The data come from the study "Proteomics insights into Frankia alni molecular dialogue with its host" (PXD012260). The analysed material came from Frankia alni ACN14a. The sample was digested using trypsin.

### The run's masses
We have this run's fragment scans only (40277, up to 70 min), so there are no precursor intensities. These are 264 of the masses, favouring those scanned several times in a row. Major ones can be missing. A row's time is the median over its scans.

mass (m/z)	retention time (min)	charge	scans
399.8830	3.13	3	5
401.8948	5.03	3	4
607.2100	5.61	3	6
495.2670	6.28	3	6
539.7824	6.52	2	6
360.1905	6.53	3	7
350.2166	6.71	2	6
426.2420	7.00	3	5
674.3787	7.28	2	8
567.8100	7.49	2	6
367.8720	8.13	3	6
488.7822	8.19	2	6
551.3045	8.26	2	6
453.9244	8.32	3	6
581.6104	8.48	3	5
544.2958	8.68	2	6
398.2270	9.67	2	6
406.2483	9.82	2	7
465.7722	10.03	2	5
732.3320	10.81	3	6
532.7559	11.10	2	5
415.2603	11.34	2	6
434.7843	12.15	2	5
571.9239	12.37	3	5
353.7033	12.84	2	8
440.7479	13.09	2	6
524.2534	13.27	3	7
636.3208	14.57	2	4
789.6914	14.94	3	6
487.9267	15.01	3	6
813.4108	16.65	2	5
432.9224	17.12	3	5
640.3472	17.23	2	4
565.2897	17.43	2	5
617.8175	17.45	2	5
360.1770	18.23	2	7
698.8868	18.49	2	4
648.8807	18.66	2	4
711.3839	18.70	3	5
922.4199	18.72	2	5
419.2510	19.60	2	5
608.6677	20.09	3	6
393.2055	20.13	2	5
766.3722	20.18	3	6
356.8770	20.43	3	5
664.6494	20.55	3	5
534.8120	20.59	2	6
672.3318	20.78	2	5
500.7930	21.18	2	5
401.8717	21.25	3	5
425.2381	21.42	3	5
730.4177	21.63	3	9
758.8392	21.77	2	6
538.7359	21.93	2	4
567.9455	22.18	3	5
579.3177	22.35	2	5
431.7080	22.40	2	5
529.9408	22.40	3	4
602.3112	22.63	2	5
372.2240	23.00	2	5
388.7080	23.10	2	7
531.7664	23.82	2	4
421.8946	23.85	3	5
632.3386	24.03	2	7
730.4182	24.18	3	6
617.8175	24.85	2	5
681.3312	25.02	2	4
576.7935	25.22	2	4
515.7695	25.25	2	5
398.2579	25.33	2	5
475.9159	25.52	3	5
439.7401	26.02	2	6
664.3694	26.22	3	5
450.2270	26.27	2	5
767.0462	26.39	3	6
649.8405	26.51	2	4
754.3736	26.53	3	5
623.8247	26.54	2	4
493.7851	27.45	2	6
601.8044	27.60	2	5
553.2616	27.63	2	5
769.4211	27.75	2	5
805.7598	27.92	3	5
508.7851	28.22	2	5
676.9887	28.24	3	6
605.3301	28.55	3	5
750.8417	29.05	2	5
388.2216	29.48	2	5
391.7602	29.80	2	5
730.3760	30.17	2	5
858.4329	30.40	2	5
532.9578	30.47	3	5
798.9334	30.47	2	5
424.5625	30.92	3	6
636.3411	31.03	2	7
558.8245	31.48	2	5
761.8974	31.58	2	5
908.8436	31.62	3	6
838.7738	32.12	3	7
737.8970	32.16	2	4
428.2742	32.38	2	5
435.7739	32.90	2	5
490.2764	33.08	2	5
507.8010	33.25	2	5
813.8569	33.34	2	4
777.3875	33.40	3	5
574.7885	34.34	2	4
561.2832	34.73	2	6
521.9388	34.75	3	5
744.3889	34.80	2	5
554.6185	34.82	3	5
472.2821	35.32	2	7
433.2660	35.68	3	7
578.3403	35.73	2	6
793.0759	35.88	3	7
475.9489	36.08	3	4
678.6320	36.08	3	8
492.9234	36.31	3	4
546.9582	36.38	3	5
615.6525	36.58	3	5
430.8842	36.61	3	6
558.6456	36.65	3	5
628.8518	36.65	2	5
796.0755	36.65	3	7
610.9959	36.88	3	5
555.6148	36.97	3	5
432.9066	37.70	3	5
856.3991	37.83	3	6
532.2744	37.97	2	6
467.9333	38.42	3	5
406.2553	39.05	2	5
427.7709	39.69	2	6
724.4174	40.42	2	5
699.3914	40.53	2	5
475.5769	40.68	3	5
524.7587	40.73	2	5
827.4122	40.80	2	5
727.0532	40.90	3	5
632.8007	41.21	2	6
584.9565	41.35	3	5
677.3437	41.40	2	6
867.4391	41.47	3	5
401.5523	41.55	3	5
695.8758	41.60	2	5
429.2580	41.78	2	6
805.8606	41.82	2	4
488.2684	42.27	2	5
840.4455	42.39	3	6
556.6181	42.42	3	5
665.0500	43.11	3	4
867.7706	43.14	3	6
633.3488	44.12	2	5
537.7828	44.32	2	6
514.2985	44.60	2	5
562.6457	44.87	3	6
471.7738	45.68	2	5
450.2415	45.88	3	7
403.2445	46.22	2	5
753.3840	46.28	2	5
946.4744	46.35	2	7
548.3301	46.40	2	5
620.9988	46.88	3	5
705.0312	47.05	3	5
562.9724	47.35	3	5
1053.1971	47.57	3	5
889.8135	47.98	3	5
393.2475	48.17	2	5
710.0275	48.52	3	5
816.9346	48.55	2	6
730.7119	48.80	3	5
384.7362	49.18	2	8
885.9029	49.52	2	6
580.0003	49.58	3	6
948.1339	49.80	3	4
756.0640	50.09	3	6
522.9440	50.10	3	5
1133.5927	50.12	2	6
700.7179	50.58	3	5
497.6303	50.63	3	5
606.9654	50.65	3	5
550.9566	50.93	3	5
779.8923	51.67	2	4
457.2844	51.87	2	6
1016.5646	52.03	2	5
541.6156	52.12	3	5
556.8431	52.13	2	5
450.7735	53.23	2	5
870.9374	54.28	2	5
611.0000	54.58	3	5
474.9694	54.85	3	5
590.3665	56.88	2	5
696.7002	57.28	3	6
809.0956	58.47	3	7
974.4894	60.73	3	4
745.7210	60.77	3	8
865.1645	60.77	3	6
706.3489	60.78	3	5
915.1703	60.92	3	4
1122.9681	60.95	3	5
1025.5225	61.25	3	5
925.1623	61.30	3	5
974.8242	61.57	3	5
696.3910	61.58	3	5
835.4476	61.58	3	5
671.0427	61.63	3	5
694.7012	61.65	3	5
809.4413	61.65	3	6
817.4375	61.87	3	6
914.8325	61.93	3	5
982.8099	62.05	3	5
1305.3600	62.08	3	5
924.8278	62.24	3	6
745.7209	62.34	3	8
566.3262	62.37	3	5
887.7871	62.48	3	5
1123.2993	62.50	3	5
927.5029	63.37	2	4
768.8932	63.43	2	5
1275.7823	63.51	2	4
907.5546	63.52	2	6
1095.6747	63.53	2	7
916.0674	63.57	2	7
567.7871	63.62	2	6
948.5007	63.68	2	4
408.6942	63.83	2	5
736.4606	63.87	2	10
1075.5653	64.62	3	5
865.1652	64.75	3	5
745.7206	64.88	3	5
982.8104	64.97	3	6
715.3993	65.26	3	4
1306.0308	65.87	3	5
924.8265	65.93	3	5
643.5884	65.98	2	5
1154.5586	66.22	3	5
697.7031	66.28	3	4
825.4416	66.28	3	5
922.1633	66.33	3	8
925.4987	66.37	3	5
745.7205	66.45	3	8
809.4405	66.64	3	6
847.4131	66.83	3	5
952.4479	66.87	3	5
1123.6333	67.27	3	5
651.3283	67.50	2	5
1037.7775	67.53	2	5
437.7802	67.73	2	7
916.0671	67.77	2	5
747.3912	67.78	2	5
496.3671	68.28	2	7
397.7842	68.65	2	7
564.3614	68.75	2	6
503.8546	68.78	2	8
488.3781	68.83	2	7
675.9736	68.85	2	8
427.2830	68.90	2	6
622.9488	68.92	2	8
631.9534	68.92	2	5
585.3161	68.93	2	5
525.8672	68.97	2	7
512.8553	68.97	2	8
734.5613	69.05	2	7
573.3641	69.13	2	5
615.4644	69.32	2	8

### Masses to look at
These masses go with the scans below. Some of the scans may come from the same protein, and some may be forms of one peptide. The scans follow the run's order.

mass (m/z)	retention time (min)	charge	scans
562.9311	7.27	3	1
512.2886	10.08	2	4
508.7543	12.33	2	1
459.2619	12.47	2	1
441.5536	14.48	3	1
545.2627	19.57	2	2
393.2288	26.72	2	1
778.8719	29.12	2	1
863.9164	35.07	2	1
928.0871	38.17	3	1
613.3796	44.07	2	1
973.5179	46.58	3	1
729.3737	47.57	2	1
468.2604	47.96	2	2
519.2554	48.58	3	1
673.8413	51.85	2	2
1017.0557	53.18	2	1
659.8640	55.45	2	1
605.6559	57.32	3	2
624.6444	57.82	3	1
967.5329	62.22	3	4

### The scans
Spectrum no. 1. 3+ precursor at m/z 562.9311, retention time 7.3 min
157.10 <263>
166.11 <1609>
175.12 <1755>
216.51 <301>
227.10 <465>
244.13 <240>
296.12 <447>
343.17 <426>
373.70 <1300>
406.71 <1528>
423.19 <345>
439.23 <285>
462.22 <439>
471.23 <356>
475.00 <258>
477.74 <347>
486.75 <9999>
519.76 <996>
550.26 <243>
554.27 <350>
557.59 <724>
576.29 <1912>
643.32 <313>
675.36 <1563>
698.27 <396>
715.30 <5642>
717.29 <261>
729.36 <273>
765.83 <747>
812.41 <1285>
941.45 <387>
Likeliest peptide: RADQEDPESAQERR (99%)
Fragment matches:
* 166.11 = y_2++
* 175.12 = y_1+
* 227.10 = PE internal
* 343.17 = b_3+
* 373.70 = y_6++
* 471.23 = b_4+
* 477.74 = y_8-H2O++
* 486.75 = y_8++
* 698.27 = b_6-NH3+
* 715.30 = b_6+
* 729.36 = y_6-NH3+
* 765.83 = y_13++

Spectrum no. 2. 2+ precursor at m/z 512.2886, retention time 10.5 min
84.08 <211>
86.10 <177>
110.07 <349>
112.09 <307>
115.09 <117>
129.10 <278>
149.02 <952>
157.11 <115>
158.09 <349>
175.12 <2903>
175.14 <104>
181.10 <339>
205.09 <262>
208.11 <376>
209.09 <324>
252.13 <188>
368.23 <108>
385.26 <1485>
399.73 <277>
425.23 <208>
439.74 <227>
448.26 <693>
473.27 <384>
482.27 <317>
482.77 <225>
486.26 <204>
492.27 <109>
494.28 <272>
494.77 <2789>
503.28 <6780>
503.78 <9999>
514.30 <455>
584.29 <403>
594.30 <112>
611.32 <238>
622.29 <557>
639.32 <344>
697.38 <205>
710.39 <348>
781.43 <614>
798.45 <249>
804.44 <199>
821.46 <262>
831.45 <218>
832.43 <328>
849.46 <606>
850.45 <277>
Likeliest peptide: QPAGREPLR (99%)
Fragment matches:
* 86.10 = imm. L/I
* 112.09 = imm. R-NH3
* 157.11 = y_1-H2O+
* 158.09 = y_1-NH3+
* 175.12 = y_1+
* 208.11 = b_2-H2O+
* 209.09 = b_2-NH3+
* 368.23 = y_3-NH3+
* 385.26 = y_3+
* 399.73 = y_7++
* 425.23 = b_8++
* 439.74 = y_8-NH3++
* 448.26 = y_8++
* 492.27 = b_5-H2O+
* 503.28 = precursor-H2O++
* 503.78 = precursor-NH3++
* 514.30 = y_4+
* 611.32 = a_6+
* 622.29 = b_6-NH3+
* 639.32 = b_6+
* 710.39 = y_6-NH3+
* 781.43 = y_7-NH3+
* 798.45 = y_7+
* 821.46 = a_8+
* 831.45 = b_8-H2O+
* 832.43 = b_8-NH3+
* 849.46 = b_8+

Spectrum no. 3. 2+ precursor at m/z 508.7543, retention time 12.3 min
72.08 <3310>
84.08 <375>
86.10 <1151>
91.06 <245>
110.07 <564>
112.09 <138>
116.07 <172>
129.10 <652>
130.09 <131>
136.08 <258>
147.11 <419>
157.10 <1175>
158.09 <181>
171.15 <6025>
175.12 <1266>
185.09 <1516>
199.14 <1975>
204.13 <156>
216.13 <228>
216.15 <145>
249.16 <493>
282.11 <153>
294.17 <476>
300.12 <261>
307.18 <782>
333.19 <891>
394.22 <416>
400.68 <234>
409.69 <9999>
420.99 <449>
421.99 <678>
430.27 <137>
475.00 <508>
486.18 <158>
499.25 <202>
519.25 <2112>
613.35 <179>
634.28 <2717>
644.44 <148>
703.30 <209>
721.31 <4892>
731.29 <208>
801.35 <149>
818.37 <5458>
Likeliest peptide: VVPSDGEGTR (99%)
Fragment matches:
* 72.08 = imm. V
* 112.09 = imm. R-NH3
* 157.10 = PS-CO internal
* 158.09 = y_1-NH3+
* 171.15 = a_2+
* 175.12 = y_1+
* 185.09 = PS internal
* 199.14 = b_2+
* 282.11 = PSD-H2O internal
* 300.12 = PSD internal
* 333.19 = y_3+
* 400.68 = y_8-H2O++
* 409.69 = y_8++
* 486.18 = PSDGE internal
* 519.25 = y_5+
* 634.28 = y_6+
* 703.30 = y_7-H2O+
* 721.31 = y_7+
* 818.37 = y_8+

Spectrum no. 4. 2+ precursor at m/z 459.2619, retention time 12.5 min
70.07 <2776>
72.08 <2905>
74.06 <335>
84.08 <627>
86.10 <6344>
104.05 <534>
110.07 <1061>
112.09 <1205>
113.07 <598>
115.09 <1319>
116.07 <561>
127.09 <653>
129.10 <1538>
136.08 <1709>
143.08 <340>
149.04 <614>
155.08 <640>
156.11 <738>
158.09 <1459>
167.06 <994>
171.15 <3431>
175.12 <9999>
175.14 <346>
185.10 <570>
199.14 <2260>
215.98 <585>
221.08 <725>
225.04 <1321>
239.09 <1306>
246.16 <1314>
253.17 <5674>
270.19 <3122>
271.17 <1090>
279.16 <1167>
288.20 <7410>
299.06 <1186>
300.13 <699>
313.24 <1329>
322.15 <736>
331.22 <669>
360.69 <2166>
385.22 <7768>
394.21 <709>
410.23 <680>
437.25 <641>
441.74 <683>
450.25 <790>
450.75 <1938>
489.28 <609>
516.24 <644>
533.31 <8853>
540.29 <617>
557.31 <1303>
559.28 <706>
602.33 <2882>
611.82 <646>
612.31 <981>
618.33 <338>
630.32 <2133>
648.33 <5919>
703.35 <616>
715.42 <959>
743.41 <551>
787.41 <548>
Likeliest peptide: RDLASSLR (45%) / RLDASSLR (40%)
Fragment matches under the best match:
* 86.10 = imm. L/I
* 112.09 = imm. R-NH3
* 158.09 = y_1-NH3+
* 175.12 = y_1+
* 270.19 = y_2-H2O+
* 271.17 = y_2-NH3+
* 288.20 = y_2+
* 385.22 = b_3+
* 450.25 = precursor-H2O++
* 450.75 = precursor-NH3++
* 533.31 = y_5+
* 602.33 = a_6+
* 612.31 = b_6-H2O+
* 630.32 = b_6+
* 743.41 = b_7+

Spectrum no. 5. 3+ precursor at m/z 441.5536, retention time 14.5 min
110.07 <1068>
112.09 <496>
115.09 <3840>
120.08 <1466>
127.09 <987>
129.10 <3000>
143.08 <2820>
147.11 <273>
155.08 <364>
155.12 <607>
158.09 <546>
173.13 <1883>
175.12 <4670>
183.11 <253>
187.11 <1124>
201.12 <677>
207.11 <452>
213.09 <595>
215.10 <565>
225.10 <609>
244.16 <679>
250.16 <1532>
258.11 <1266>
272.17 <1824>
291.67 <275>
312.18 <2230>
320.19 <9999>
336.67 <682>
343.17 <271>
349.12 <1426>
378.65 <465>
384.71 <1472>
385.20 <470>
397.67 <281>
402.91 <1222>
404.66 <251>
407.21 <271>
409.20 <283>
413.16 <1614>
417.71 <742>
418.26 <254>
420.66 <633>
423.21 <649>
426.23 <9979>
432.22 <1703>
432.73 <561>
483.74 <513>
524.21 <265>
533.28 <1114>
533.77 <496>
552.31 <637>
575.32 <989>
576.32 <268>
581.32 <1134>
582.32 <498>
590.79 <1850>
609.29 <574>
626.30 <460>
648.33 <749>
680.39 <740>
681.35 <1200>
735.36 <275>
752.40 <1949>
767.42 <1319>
Likeliest peptide: AADVDPDGPPGRR (99%)
Fragment matches:
* 112.09 = imm. R-NH3
* 115.09 = a_2+
* 127.09 = GP-CO internal
* 143.08 = b_2+
* 155.08 = GP internal
* 158.09 = y_1-NH3+
* 175.12 = y_1+
* 187.11 = DV-CO internal
* 213.09 = DP internal
* 215.10 = DV internal
* 258.11 = b_3+
* 320.19 = y_6++
* 417.71 = y_8-NH3++
* 426.23 = y_8++
* 533.28 = y_10++
* 590.79 = y_11++

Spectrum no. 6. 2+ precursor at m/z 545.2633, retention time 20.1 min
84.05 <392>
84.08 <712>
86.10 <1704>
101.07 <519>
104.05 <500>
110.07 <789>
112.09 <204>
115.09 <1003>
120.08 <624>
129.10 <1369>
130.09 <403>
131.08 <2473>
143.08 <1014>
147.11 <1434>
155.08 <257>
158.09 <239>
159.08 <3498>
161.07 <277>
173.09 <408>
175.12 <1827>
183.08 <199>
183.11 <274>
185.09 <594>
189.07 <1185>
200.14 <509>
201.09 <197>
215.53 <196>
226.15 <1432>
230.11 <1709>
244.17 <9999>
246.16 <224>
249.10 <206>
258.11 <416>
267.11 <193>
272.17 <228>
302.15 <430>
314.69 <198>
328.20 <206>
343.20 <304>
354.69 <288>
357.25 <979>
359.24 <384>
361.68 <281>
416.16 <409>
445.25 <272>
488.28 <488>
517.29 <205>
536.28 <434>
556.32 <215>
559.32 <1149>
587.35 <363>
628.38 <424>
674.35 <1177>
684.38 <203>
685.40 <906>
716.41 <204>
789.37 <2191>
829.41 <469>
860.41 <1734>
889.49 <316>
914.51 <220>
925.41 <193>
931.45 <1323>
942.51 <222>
Likeliest peptide: SAAADDAELAR (99%)
Fragment matches:
* 84.05 = imm. E-H2O
* 86.10 = imm. L/I
* 112.09 = imm. R-NH3
* 131.08 = a_2+
* 158.09 = y_1-NH3+
* 159.08 = b_2+
* 175.12 = y_1+
* 230.11 = b_3+
* 246.16 = y_2+
* 359.24 = y_3+
* 488.28 = y_4+
* 559.32 = y_5+
* 674.35 = y_6+
* 789.37 = y_7+
* 860.41 = y_8+
* 931.45 = y_9+
Likely also present: EAGFGPEVKR (2+, m/z 545.29): b_2+ 201.09, b_3+ 258.11, y_5+ 628.38, y_6+ 685.40, y_8+ 889.49

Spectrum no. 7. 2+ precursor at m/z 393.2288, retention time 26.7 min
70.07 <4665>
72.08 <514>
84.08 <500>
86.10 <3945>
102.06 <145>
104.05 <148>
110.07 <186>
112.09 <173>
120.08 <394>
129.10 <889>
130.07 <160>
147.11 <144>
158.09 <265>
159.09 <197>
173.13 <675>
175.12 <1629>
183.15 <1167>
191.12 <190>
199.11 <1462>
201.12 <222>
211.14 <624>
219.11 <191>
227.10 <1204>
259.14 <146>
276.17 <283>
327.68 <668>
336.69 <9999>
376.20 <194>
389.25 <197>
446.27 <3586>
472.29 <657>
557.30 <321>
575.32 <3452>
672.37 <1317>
Likeliest peptide: LPEGLTR (99%)
Fragment matches:
* 70.07 = imm. P
* 86.10 = imm. L/I
* 102.06 = imm. E
* 112.09 = imm. R-NH3
* 158.09 = y_1-NH3+
* 175.12 = y_1+
* 183.15 = a_2+
* 199.11 = PE-CO internal
* 211.14 = b_2+
* 227.10 = PE internal
* 259.14 = y_2-NH3+
* 276.17 = y_2+
* 327.68 = y_6-H2O++
* 336.69 = y_6++
* 389.25 = y_3+
* 446.27 = y_4+
* 557.30 = y_5-H2O+
* 575.32 = y_5+
* 672.37 = y_6+

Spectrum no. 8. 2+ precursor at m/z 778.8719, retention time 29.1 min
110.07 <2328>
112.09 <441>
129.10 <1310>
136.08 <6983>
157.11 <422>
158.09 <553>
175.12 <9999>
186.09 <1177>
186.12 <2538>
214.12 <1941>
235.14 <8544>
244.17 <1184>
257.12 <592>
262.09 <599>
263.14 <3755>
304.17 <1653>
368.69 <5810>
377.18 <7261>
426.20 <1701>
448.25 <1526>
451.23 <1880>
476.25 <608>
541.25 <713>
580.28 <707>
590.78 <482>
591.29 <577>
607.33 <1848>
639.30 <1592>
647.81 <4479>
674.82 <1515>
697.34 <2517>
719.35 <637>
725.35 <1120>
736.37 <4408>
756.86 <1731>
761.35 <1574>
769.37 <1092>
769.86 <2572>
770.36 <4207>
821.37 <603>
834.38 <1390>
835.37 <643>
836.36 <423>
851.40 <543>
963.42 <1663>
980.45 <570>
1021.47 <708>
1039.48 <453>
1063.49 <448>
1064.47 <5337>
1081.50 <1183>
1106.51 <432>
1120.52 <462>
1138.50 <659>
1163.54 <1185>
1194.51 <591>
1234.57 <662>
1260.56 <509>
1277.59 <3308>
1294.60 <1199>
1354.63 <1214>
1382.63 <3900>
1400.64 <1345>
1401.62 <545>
Likeliest peptide: YVNVTEDERFER (99%)
Fragment matches:
* 112.09 = imm. R-NH3
* 136.08 = imm. Y
* 157.11 = y_1-H2O+
* 158.09 = y_1-NH3+
* 175.12 = y_1+
* 186.12 = VN-CO internal
* 214.12 = VN internal
* 235.14 = a_2+
* 263.14 = b_2+
* 304.17 = y_2+
* 377.18 = b_3+
* 426.20 = y_6++
* 448.25 = a_4+
* 451.23 = y_3+
* 476.25 = b_4+
* 541.25 = y_8++
* 590.78 = y_9++
* 591.29 = y_9++ isotope
* 607.33 = y_4+
* 639.30 = y_10-NH3++
* 647.81 = y_10++
* 697.34 = y_11++
* 719.35 = y_5-NH3+
* 736.37 = y_5+
* 769.86 = precursor-H2O++
* 770.36 = precursor-NH3++
* 821.37 = b_7+
* 834.38 = y_6-NH3+
* 851.40 = y_6+
* 963.42 = y_7-NH3+
* 980.45 = y_7+
* 1063.49 = y_8-H2O+
* 1064.47 = y_8-NH3+
* 1081.50 = y_8+
* 1106.51 = b_9+
* 1163.54 = y_9-NH3+
* 1277.59 = y_10-NH3+
* 1294.60 = y_10+
* 1354.63 = a_11+
* 1382.63 = b_11+

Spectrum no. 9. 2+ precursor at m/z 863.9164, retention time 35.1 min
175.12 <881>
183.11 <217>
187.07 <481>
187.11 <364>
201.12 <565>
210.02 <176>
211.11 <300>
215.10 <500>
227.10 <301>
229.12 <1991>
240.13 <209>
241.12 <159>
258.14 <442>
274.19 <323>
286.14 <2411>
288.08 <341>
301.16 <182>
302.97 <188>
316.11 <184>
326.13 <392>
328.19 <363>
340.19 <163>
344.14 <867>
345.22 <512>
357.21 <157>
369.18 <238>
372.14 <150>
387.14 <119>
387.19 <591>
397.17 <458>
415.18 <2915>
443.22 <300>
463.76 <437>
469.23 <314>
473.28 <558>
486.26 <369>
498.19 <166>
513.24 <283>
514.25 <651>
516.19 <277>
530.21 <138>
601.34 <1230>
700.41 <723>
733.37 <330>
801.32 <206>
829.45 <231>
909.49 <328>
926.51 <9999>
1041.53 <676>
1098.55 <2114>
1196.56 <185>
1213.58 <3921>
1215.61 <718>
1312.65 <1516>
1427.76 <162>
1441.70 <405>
Likeliest peptide: ADVEVDGDPEVQQAVR (99%)
Fragment matches:
* 175.12 = y_1+
* 187.07 = b_2+
* 187.11 = DV-CO internal
* 201.12 = VE-CO internal
* 211.11 = VE-H2O internal
* 215.10 = DV internal
* 227.10 = PE internal
* 229.12 = VE internal
* 258.14 = a_3+
* 274.19 = y_2+
* 286.14 = b_3+
* 288.08 = DGD internal
* 326.13 = DVE-H2O internal
* 328.19 = VEV internal
* 344.14 = DVE internal
* 345.22 = y_3+
* 397.17 = b_4-H2O+
* 415.18 = b_4+
* 443.22 = DVEV internal
* 463.76 = y_8++
* 473.28 = y_4+
* 486.26 = a_5+
* 514.25 = b_5+
* 601.34 = y_5+
* 700.41 = y_6+
* 801.32 = b_8+
* 829.45 = y_7+
* 909.49 = y_8-NH3+
* 926.51 = y_8+
* 1041.53 = y_9+
* 1098.55 = y_10+
* 1196.56 = y_11-NH3+
* 1213.58 = y_11+
* 1312.65 = y_12+
* 1441.70 = y_13+

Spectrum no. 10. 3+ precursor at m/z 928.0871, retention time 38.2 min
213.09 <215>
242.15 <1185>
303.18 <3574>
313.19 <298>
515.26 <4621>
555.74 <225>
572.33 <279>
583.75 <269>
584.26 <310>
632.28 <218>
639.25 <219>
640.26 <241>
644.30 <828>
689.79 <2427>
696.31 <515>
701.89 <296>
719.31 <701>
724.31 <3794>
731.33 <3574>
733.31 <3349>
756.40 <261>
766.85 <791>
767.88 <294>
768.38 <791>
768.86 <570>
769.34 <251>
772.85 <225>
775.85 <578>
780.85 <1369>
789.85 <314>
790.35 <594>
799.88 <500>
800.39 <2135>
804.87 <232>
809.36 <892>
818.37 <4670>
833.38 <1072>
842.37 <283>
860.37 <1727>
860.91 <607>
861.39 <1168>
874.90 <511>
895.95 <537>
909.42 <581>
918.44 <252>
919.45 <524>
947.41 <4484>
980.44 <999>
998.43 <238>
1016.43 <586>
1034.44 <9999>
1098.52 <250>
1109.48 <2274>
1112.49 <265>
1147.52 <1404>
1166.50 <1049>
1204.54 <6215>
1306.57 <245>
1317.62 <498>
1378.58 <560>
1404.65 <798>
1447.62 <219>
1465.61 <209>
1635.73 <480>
Likeliest peptide: VAAAMDHHFEGPDSLGISSESEPDAGR (99%)
Fragment matches:
* 213.09 = PD internal
* 242.15 = b_3+
* 303.18 = y_3+
* 313.19 = b_4+
* 515.26 = y_5+
* 583.75 = b_11++
* 584.26 = b_11++ isotope
* 632.28 = b_12++
* 644.30 = y_6+
* 689.79 = b_13++
* 696.31 = b_7+
* 724.31 = b_14-H2O++
* 731.33 = y_7+
* 733.31 = b_14++
* 780.85 = b_15-H2O++
* 789.85 = b_15++
* 790.35 = b_15++ isotope
* 809.36 = b_16-H2O++
* 818.37 = b_16++
* 833.38 = b_8+
* 842.37 = y_8-H2O+
* 860.37 = y_8+
* 874.90 = b_17++
* 909.42 = b_18-H2O++
* 947.41 = y_9+
* 980.44 = b_9+
* 1016.43 = y_10-H2O+
* 1034.44 = y_10+
* 1109.48 = b_10+
* 1112.49 = y_21++
* 1147.52 = y_11+
* 1166.50 = b_11+
* 1204.54 = y_12+
* 1306.57 = y_25++
* 1317.62 = y_13+
* 1378.58 = b_13+
* 1404.65 = y_14+
* 1447.62 = b_14-H2O+
* 1465.61 = b_14+
* 1635.73 = b_16+

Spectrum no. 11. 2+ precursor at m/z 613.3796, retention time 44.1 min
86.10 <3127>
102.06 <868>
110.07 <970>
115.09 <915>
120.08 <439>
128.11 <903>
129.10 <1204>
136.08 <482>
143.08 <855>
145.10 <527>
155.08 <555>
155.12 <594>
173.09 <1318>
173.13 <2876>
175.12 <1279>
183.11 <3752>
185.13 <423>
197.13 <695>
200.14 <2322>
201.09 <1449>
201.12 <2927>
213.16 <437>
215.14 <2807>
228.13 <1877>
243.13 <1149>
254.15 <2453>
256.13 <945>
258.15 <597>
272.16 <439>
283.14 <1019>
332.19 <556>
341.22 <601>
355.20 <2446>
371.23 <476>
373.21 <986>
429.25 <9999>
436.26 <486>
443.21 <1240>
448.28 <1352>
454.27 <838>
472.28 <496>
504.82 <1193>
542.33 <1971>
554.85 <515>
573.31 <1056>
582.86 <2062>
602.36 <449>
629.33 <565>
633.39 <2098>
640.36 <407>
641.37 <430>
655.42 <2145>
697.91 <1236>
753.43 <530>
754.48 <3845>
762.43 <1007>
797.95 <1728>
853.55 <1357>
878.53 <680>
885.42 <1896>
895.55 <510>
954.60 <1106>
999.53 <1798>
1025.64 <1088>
Likeliest peptide: VTATVVLLPGQK (99%)
Fragment matches:
* 86.10 = imm. L/I
* 129.10 = y_1-H2O+
* 145.10 = TA-CO internal
* 155.08 = PG internal
* 173.09 = TA internal
* 173.13 = a_2+
* 183.11 = b_2-H2O+
* 201.12 = b_2+
* 213.16 = VL internal
* 254.15 = b_3-H2O+
* 258.15 = y_2-NH3+
* 272.16 = b_3+
* 283.14 = PGQ internal
* 332.19 = y_3+
* 355.20 = b_4-H2O+
* 371.23 = ATVV internal
* 373.21 = b_4+
* 429.25 = y_4+
* 454.27 = b_5-H2O+
* 472.28 = b_5+
* 542.33 = y_5+
* 655.42 = y_6+
* 754.48 = y_7+
* 853.55 = y_8+
* 954.60 = y_9+
* 1025.64 = y_10+

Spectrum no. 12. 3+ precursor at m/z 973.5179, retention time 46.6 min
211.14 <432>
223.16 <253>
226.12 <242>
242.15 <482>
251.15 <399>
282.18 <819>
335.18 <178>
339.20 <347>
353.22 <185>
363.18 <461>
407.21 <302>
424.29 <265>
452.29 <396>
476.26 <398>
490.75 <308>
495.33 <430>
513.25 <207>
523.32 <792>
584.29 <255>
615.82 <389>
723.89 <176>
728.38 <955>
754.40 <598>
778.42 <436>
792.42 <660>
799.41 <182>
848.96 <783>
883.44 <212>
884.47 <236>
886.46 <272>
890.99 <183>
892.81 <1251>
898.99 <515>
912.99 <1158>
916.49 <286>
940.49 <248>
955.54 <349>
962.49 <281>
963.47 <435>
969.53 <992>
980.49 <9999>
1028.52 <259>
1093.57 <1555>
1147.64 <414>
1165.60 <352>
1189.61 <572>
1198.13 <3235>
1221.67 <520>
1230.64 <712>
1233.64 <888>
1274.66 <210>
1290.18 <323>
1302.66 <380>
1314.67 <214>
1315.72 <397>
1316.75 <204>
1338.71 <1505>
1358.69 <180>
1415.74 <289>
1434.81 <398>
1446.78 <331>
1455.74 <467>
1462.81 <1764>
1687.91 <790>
Likeliest peptide: not identified

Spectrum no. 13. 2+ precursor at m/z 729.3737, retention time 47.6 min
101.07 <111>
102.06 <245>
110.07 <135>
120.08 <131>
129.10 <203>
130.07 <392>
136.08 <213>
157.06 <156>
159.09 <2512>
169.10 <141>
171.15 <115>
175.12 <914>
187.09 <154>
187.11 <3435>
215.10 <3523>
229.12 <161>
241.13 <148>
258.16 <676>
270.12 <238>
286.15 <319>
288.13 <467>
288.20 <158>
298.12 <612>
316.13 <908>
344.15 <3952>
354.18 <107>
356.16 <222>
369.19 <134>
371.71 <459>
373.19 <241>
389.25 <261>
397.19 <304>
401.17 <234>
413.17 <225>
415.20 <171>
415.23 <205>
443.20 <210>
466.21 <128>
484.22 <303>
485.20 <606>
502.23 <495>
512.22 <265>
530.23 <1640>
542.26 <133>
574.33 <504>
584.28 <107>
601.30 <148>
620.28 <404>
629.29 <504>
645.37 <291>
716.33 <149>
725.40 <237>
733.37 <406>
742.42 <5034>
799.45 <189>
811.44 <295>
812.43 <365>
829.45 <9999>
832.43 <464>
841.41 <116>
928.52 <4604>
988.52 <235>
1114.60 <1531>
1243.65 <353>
Likeliest peptide: DVEWVSPAGQTIR (99%)
Fragment matches:
* 101.07 = imm. Q
* 102.06 = imm. E
* 159.09 = imm. W
* 169.10 = PA internal
* 175.12 = y_1+
* 187.11 = a_2+
* 215.10 = b_2+
* 229.12 = VE internal
* 258.16 = WV-CO internal
* 286.15 = WV internal
* 288.13 = EW-CO internal
* 288.20 = y_2+
* 298.12 = EW-H2O internal
* 316.13 = EW internal
* 344.15 = b_3+
* 354.18 = PAGQ internal
* 371.71 = y_7++
* 373.19 = WVS internal
* 389.25 = y_3+
* 397.19 = VEW-H2O internal
* 415.20 = VEW internal
* 415.23 = y_8++
* 502.23 = a_4+
* 512.22 = b_4-H2O+
* 530.23 = b_4+
* 574.33 = y_5+
* 601.30 = a_5+
* 629.29 = b_5+
* 645.37 = y_6+
* 716.33 = b_6+
* 725.40 = y_7-NH3+
* 742.42 = y_7+
* 811.44 = y_8-H2O+
* 812.43 = y_8-NH3+
* 829.45 = y_8+
* 928.52 = y_9+
* 1114.60 = y_10+
* 1243.65 = y_11+
Likely also present: KFESSYVTEQGVVLANEMR (3+, m/z 729.70): y_5+ 620.28, y_6+ 733.37, y_7+ 832.43, b_7+ 841.41, y_9+ 988.52

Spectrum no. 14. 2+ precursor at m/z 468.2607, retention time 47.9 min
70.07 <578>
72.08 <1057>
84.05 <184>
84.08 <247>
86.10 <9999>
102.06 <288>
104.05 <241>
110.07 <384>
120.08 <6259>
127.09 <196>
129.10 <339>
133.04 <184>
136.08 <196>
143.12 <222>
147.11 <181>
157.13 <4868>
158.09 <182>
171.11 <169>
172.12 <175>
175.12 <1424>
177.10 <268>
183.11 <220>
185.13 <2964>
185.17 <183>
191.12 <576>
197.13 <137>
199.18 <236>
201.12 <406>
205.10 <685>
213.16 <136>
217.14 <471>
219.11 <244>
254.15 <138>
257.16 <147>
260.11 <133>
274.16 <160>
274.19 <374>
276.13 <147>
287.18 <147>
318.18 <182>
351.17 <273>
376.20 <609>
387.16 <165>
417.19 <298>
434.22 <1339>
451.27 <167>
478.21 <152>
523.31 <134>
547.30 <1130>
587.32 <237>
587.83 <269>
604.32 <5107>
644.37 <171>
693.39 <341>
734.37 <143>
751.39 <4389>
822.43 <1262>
Likeliest peptide: LAFGLC(+57.02)VR (99%)
Fragment matches:
* 72.08 = imm. V
* 86.10 = imm. L/I
* 120.08 = imm. F
* 133.04 = imm. C(cam)
* 143.12 = GL-CO internal
* 157.13 = a_2+
* 158.09 = y_1-NH3+
* 171.11 = GL internal
* 175.12 = y_1+
* 177.10 = FG-CO internal
* 185.13 = b_2+
* 191.12 = AF-CO internal
* 205.10 = FG internal
* 219.11 = AF internal
* 257.16 = y_2-NH3+
* 260.11 = C(+57.02)V internal
* 274.16 = y_4++
* 274.19 = y_2+
* 276.13 = AFG internal
* 318.18 = FGL internal
* 376.20 = y_6++
* 417.19 = y_3-NH3+
* 434.22 = y_3+
* 478.21 = FGLC(+57.02) internal
* 547.30 = y_4+
* 604.32 = y_5+
* 734.37 = y_6-NH3+
* 751.39 = y_6+
* 822.43 = y_7+

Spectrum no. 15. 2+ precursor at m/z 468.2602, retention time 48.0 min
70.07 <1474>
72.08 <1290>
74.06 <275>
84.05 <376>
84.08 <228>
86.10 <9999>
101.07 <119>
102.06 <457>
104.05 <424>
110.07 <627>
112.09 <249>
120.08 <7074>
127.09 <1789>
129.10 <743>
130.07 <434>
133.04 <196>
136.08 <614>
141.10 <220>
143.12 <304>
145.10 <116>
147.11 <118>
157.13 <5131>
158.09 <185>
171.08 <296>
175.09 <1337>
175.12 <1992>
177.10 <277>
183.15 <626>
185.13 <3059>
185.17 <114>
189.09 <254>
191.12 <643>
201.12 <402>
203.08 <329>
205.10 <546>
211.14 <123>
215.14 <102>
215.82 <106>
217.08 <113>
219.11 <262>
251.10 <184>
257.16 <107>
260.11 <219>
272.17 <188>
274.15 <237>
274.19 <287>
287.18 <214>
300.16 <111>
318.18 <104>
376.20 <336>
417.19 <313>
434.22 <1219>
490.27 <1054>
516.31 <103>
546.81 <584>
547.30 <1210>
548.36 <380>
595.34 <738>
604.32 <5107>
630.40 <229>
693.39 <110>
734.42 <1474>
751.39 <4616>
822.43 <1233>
The same precursor as scan 14 and at about the same time. The peaks in common include that scan's y_2+, y_3+, y_4+, y_4++, y_5+, y_6+, y_6++ and y_7+.
Likeliest peptide: LAFGLC(+57.02)VR (99%)
Fragment matches:
* 72.08 = imm. V
* 86.10 = imm. L/I
* 112.09 = imm. R-NH3
* 120.08 = imm. F
* 133.04 = imm. C(cam)
* 157.13 = a_2+
* 158.09 = y_1-NH3+
* 175.12 = y_1+
* 177.10 = FG-CO internal
* 185.13 = b_2+
* 191.12 = AF-CO internal
* 205.10 = FG internal
* 219.11 = AF internal
* 257.16 = y_2-NH3+
* 260.11 = C(+57.02)V internal
* 274.15 = y_4++
* 274.19 = y_2+
* 318.18 = FGL internal
* 376.20 = y_6++
* 417.19 = y_3-NH3+
* 434.22 = y_3+
* 547.30 = y_4+
* 604.32 = y_5+
* 751.39 = y_6+
* 822.43 = y_7+

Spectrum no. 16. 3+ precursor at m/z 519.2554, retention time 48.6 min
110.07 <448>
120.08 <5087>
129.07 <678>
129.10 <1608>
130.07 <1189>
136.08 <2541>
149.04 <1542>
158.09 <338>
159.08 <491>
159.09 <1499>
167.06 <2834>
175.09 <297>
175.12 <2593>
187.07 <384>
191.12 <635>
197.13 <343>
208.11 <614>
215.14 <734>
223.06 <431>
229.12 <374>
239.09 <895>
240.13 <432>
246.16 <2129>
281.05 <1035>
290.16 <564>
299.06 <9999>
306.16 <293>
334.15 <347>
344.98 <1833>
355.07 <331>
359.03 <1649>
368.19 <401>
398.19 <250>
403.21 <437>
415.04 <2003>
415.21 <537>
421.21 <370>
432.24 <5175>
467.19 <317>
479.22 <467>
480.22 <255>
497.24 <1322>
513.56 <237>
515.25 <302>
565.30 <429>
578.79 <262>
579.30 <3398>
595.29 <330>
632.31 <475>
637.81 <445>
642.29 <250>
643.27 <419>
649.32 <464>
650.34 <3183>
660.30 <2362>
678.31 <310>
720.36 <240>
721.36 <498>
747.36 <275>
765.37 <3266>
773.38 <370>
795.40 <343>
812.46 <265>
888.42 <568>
Likeliest peptide: EQKEYLDAFWAR (99%)
Fragment matches:
* 120.08 = imm. F
* 136.08 = imm. Y
* 158.09 = y_1-NH3+
* 159.08 = DA-CO internal
* 159.09 = imm. W
* 175.12 = y_1+
* 187.07 = DA internal
* 208.11 = y_3-NH3++
* 246.16 = y_2+
* 290.16 = y_4++
* 368.19 = b_3-H2O+
* 415.21 = y_3-NH3+
* 421.21 = KEY internal
* 432.24 = y_3+
* 497.24 = b_4-H2O+
* 515.25 = b_4+
* 579.30 = y_4+
* 650.34 = y_5+
* 660.30 = b_5-H2O+
* 678.31 = b_5+
* 747.36 = y_6-H2O+
* 765.37 = y_6+
* 773.38 = b_6-H2O+
* 888.42 = b_7-H2O+

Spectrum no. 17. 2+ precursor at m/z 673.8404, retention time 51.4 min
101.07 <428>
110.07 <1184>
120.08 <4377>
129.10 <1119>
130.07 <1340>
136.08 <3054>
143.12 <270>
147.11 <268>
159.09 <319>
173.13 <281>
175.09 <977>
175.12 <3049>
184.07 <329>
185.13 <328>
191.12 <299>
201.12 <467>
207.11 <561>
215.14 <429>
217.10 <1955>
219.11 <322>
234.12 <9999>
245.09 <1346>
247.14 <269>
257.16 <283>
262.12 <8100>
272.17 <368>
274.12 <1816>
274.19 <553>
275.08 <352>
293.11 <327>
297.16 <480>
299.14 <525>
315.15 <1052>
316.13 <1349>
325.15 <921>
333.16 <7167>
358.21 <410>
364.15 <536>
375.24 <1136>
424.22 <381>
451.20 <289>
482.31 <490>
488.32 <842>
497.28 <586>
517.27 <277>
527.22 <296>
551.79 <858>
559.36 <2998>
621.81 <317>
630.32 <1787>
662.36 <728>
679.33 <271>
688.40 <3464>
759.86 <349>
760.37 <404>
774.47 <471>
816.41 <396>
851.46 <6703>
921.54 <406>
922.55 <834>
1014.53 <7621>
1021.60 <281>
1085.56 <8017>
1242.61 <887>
Likeliest peptide: NFAYYEALTVR (99%)
Fragment matches:
* 120.08 = imm. F
* 136.08 = imm. Y
* 173.13 = TV-CO internal
* 175.12 = y_1+
* 185.13 = AL internal
* 191.12 = FA-CO internal
* 201.12 = TV internal
* 215.14 = LT internal
* 219.11 = FA internal
* 234.12 = a_2+
* 245.09 = b_2-NH3+
* 257.16 = y_2-NH3+
* 262.12 = b_2+
* 274.19 = y_2+
* 293.11 = YE internal
* 315.15 = b_3-H2O+
* 316.13 = b_3-NH3+
* 333.16 = b_3+
* 358.21 = y_3-NH3+
* 364.15 = YEA internal
* 375.24 = y_3+
* 488.32 = y_4+
* 527.22 = AYYE internal
* 559.36 = y_5+
* 688.40 = y_6+
* 851.46 = y_7+
* 1014.53 = y_8+
* 1085.56 = y_9+

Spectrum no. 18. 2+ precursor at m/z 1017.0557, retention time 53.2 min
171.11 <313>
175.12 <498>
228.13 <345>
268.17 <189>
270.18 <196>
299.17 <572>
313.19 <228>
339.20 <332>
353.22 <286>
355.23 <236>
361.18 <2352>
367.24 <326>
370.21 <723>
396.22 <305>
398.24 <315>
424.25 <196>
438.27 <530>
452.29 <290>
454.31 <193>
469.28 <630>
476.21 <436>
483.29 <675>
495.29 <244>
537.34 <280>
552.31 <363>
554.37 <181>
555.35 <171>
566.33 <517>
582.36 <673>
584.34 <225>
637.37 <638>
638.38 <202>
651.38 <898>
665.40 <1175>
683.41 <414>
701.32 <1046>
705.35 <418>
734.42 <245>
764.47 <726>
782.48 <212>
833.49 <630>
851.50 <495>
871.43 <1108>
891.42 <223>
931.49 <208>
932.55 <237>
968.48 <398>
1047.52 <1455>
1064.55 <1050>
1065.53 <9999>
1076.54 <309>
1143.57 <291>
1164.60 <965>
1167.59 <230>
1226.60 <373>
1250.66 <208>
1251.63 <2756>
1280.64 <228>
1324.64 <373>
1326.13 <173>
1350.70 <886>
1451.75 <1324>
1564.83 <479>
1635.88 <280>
Likeliest peptide: VAVQALTVSVPPGLPQNGER via the M+1 peak (85%)
Fragment matches:
* 171.11 = b_2+
* 175.12 = y_1+
* 268.17 = PGL internal
* 270.18 = b_3+
* 299.17 = AVQ internal
* 313.19 = QAL internal
* 339.20 = LPQ internal
* 361.18 = y_3+
* 370.21 = AVQA internal
* 396.22 = GLPQ internal
* 398.24 = b_4+
* 469.28 = b_5+
* 554.37 = a_6+
* 582.36 = b_6+
* 665.40 = b_7-H2O+
* 683.41 = b_7+
* 764.47 = b_8-H2O+
* 782.48 = b_8+
* 851.50 = b_9-H2O+
* 1047.52 = y_10-NH3+
* 1064.55 = y_10+
* 1250.66 = y_12+

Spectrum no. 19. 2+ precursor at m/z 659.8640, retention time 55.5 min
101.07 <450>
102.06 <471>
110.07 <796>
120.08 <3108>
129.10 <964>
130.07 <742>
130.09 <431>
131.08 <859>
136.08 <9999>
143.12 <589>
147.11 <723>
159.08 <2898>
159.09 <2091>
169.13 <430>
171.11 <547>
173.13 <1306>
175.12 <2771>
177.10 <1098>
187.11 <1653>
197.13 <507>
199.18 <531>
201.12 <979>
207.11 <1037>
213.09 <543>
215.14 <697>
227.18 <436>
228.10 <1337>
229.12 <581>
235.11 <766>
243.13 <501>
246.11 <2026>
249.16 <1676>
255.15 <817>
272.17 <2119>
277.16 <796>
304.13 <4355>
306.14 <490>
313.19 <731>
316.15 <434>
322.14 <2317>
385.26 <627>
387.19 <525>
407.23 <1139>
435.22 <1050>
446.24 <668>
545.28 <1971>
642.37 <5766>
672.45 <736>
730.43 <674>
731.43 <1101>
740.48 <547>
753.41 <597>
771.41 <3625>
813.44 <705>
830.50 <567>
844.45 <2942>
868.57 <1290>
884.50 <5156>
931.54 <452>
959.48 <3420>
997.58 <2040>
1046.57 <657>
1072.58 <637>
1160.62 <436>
Likeliest peptide: ASYLIEPWAIR (99%)
Fragment matches:
* 102.06 = imm. E
* 131.08 = a_2+
* 136.08 = imm. Y
* 159.08 = b_2+
* 159.09 = imm. W
* 175.12 = y_1+
* 199.18 = LI-CO internal
* 215.14 = IE-CO internal
* 227.18 = LI internal
* 243.13 = IE internal
* 249.16 = YL-CO internal
* 277.16 = YL internal
* 304.13 = b_3-H2O+
* 322.14 = b_3+
* 407.23 = a_4+
* 435.22 = b_4+
* 642.37 = y_5+
* 753.41 = y_6-H2O+
* 771.41 = y_6+
* 884.50 = y_7+
* 997.58 = y_8+
Likely also present: TGSIDWLC(+57.02)LPR (2+, m/z 659.34): b_3+ 246.11, y_2+ 272.17, y_3+ 385.26, y_6+ 844.45, y_7+ 959.48

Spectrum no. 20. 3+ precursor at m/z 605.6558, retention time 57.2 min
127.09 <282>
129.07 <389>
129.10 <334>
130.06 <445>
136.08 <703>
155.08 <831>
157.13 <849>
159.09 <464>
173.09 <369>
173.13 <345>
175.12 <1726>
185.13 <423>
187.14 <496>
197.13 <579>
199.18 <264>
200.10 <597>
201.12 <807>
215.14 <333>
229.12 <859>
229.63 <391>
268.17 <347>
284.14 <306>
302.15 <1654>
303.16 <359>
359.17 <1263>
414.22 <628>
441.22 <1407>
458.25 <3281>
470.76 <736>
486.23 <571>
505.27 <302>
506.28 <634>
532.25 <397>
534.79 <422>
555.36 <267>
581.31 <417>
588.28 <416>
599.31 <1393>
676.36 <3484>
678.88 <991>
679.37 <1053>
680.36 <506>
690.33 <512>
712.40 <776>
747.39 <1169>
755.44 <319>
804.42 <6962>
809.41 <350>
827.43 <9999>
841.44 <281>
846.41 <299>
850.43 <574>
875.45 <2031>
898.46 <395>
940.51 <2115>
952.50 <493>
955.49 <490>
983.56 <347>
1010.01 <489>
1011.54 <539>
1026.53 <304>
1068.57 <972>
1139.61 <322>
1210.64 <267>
Likeliest peptide: ERAELLDLAGAAFPWR (99%)
Fragment matches:
* 129.07 = AG internal
* 157.13 = LA-CO internal
* 159.09 = imm. W
* 175.12 = y_1+
* 185.13 = LA internal
* 200.10 = AGA internal
* 201.12 = LD-CO internal
* 229.12 = LD internal
* 229.63 = y_3++
* 414.22 = b_7++
* 441.22 = y_3-NH3+
* 458.25 = y_3+
* 470.76 = b_8++
* 486.23 = b_4+
* 506.28 = b_9++
* 534.79 = b_10++
* 581.31 = b_5-H2O+
* 599.31 = b_5+
* 676.36 = y_5+
* 712.40 = b_6+
* 747.39 = y_6+
* 804.42 = y_7+
* 809.41 = b_7-H2O+
* 827.43 = b_7+
* 875.45 = y_8+
* 940.51 = b_8+
* 1068.57 = b_10+
* 1139.61 = b_11+
* 1210.64 = b_12+

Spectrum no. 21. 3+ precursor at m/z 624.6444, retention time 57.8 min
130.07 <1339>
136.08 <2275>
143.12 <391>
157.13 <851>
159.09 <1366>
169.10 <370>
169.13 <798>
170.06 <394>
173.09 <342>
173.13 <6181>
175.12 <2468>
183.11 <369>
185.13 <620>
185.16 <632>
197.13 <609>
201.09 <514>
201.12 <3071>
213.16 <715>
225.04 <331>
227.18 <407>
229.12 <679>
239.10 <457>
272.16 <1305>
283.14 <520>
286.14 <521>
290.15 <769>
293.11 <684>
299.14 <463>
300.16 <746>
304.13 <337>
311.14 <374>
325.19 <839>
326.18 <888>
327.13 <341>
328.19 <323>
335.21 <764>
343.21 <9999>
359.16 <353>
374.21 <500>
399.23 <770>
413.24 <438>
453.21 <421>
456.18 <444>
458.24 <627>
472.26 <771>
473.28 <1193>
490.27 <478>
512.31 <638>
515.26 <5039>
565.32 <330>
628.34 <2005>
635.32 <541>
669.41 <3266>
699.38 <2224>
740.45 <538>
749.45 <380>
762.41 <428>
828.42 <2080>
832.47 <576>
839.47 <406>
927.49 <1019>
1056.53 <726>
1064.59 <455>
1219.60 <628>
Likeliest peptide: SIAAFYYEVEAIGDPAR (99%)
Fragment matches:
* 136.08 = imm. Y
* 157.13 = IA-CO internal
* 169.10 = PA internal
* 173.13 = a_2+
* 175.12 = y_1+
* 183.11 = b_2-H2O+
* 185.13 = IA internal
* 201.12 = b_2+
* 229.12 = EV internal
* 272.16 = b_3+
* 283.14 = FY-CO internal
* 286.14 = IGD internal
* 290.15 = AAF internal
* 293.11 = YE internal
* 299.14 = YY-CO internal
* 300.16 = VEA internal
* 311.14 = FY internal
* 325.19 = b_4-H2O+
* 326.18 = y_3-NH3+
* 327.13 = YY internal
* 343.21 = y_3+
* 413.24 = VEAI internal
* 453.21 = AAFY internal
* 456.18 = YYE internal
* 458.24 = y_4+
* 472.26 = b_5-H2O+
* 515.26 = y_5+
* 628.34 = y_6+
* 635.32 = b_6-H2O+
* 699.38 = y_7+
* 828.42 = y_8+
* 927.49 = y_9+
* 1056.53 = y_10+
* 1219.60 = y_11+

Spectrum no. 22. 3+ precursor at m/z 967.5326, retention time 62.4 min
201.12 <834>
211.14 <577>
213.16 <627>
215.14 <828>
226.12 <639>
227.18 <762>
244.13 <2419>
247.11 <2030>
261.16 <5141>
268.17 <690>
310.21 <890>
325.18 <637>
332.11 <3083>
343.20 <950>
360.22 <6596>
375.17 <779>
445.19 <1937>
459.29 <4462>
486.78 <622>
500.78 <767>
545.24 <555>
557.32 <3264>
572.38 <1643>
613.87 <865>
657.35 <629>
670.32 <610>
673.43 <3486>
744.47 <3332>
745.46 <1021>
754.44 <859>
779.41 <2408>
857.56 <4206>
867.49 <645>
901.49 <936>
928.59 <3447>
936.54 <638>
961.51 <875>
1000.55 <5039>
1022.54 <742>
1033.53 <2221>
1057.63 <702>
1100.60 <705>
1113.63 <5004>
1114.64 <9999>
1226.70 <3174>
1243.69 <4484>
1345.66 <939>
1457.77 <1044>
Likeliest peptide: no reliable match
Seems to contain ions of: VM(+15.99)QTSKPLVIISEDVEGEALATLVVNK (3+, m/z 967.19): b_2+ 247.11, y_2+ 261.16, y_3+ 360.22, b_3+ 375.17, y_4+ 459.29, y_5+ 572.38, b_9+ 1000.55, y_10+ 1057.63, b_10+ 1113.63, y_11+ 1114.64, y_12+ 1243.69

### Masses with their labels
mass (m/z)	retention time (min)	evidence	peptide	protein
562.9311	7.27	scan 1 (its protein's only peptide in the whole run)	RADQEDPESAQERR	Integral membrane protein (Q0RKL7) (rests on one peptide)
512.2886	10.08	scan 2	QPAGREPLR	Glycosyl transferase (Q0RBD0)
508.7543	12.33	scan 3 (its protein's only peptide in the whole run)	VVPSDGEGTR	Uncharacterized protein (Q0RQE2) (rests on one peptide)
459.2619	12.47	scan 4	RDLASSLR (only a guess)	ATP-dependent RNA helicase (Q0RLS5), if the peptide is right
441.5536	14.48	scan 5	AADVDPDGPPGRR	ATP-dependent RNA helicase (Q0RLS5)
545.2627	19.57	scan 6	SAAADDAELAR	ATP-dependent RNA helicase (Q0RLS5)
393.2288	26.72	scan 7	LPEGLTR	Glycosyl transferase (Q0RBD0)
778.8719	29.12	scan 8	YVNVTEDERFER	Glycosyl transferase (Q0RBD0)
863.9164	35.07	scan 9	ADVEVDGDPEVQQAVR	Glycosyl transferase (Q0RBD0)
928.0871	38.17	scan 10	VAAAMDHHFEGPDSLGISSESEPDAGR	Glycosyl transferase (Q0RBD0)
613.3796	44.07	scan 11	VTATVVLLPGQK	Glycosyl transferase (Q0RBD0)
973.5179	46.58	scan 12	unassigned	-
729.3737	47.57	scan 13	DVEWVSPAGQTIR	Glycosyl transferase (Q0RBD0)
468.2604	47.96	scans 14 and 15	LAFGLC(+57.02)VR	Glycosyl transferase (Q0RBD0)
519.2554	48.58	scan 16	EQKEYLDAFWAR	Glycosyl transferase (Q0RBD0)
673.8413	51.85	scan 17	NFAYYEALTVR	Glycosyl transferase (Q0RBD0)
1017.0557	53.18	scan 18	VAVQALTVSVPPGLPQNGER via the M+1 peak	prcA
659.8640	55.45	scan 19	ASYLIEPWAIR	Glycosyl transferase (Q0RBD0)
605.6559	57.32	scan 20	ERAELLDLAGAAFPWR	Glycosyl transferase (Q0RBD0)
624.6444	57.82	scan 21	SIAAFYYEVEAIGDPAR	Glycosyl transferase (Q0RBD0)
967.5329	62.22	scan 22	unassigned	-

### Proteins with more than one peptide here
- Scans 2, 7, 8, 9, 10, 11, 13, 14, 15, 16, 17, 19, 20 and 21: 13 peptides of Glycosyl transferase (FRAAL6633, Q0RBD0). These scans cover residues 5-15, 124-136, 149-165, 220-258, 300-327, 395-410, 441-452, 615-625, 702-716 and 771-779 of its 853 residues.
- Scans 5 and 6: 2 peptides of ATP-dependent RNA helicase (FRAAL2885, Q0RLS5). These scans cover residues 745-757 and 762-772 of its 1011 residues. Scan 4 may belong here too.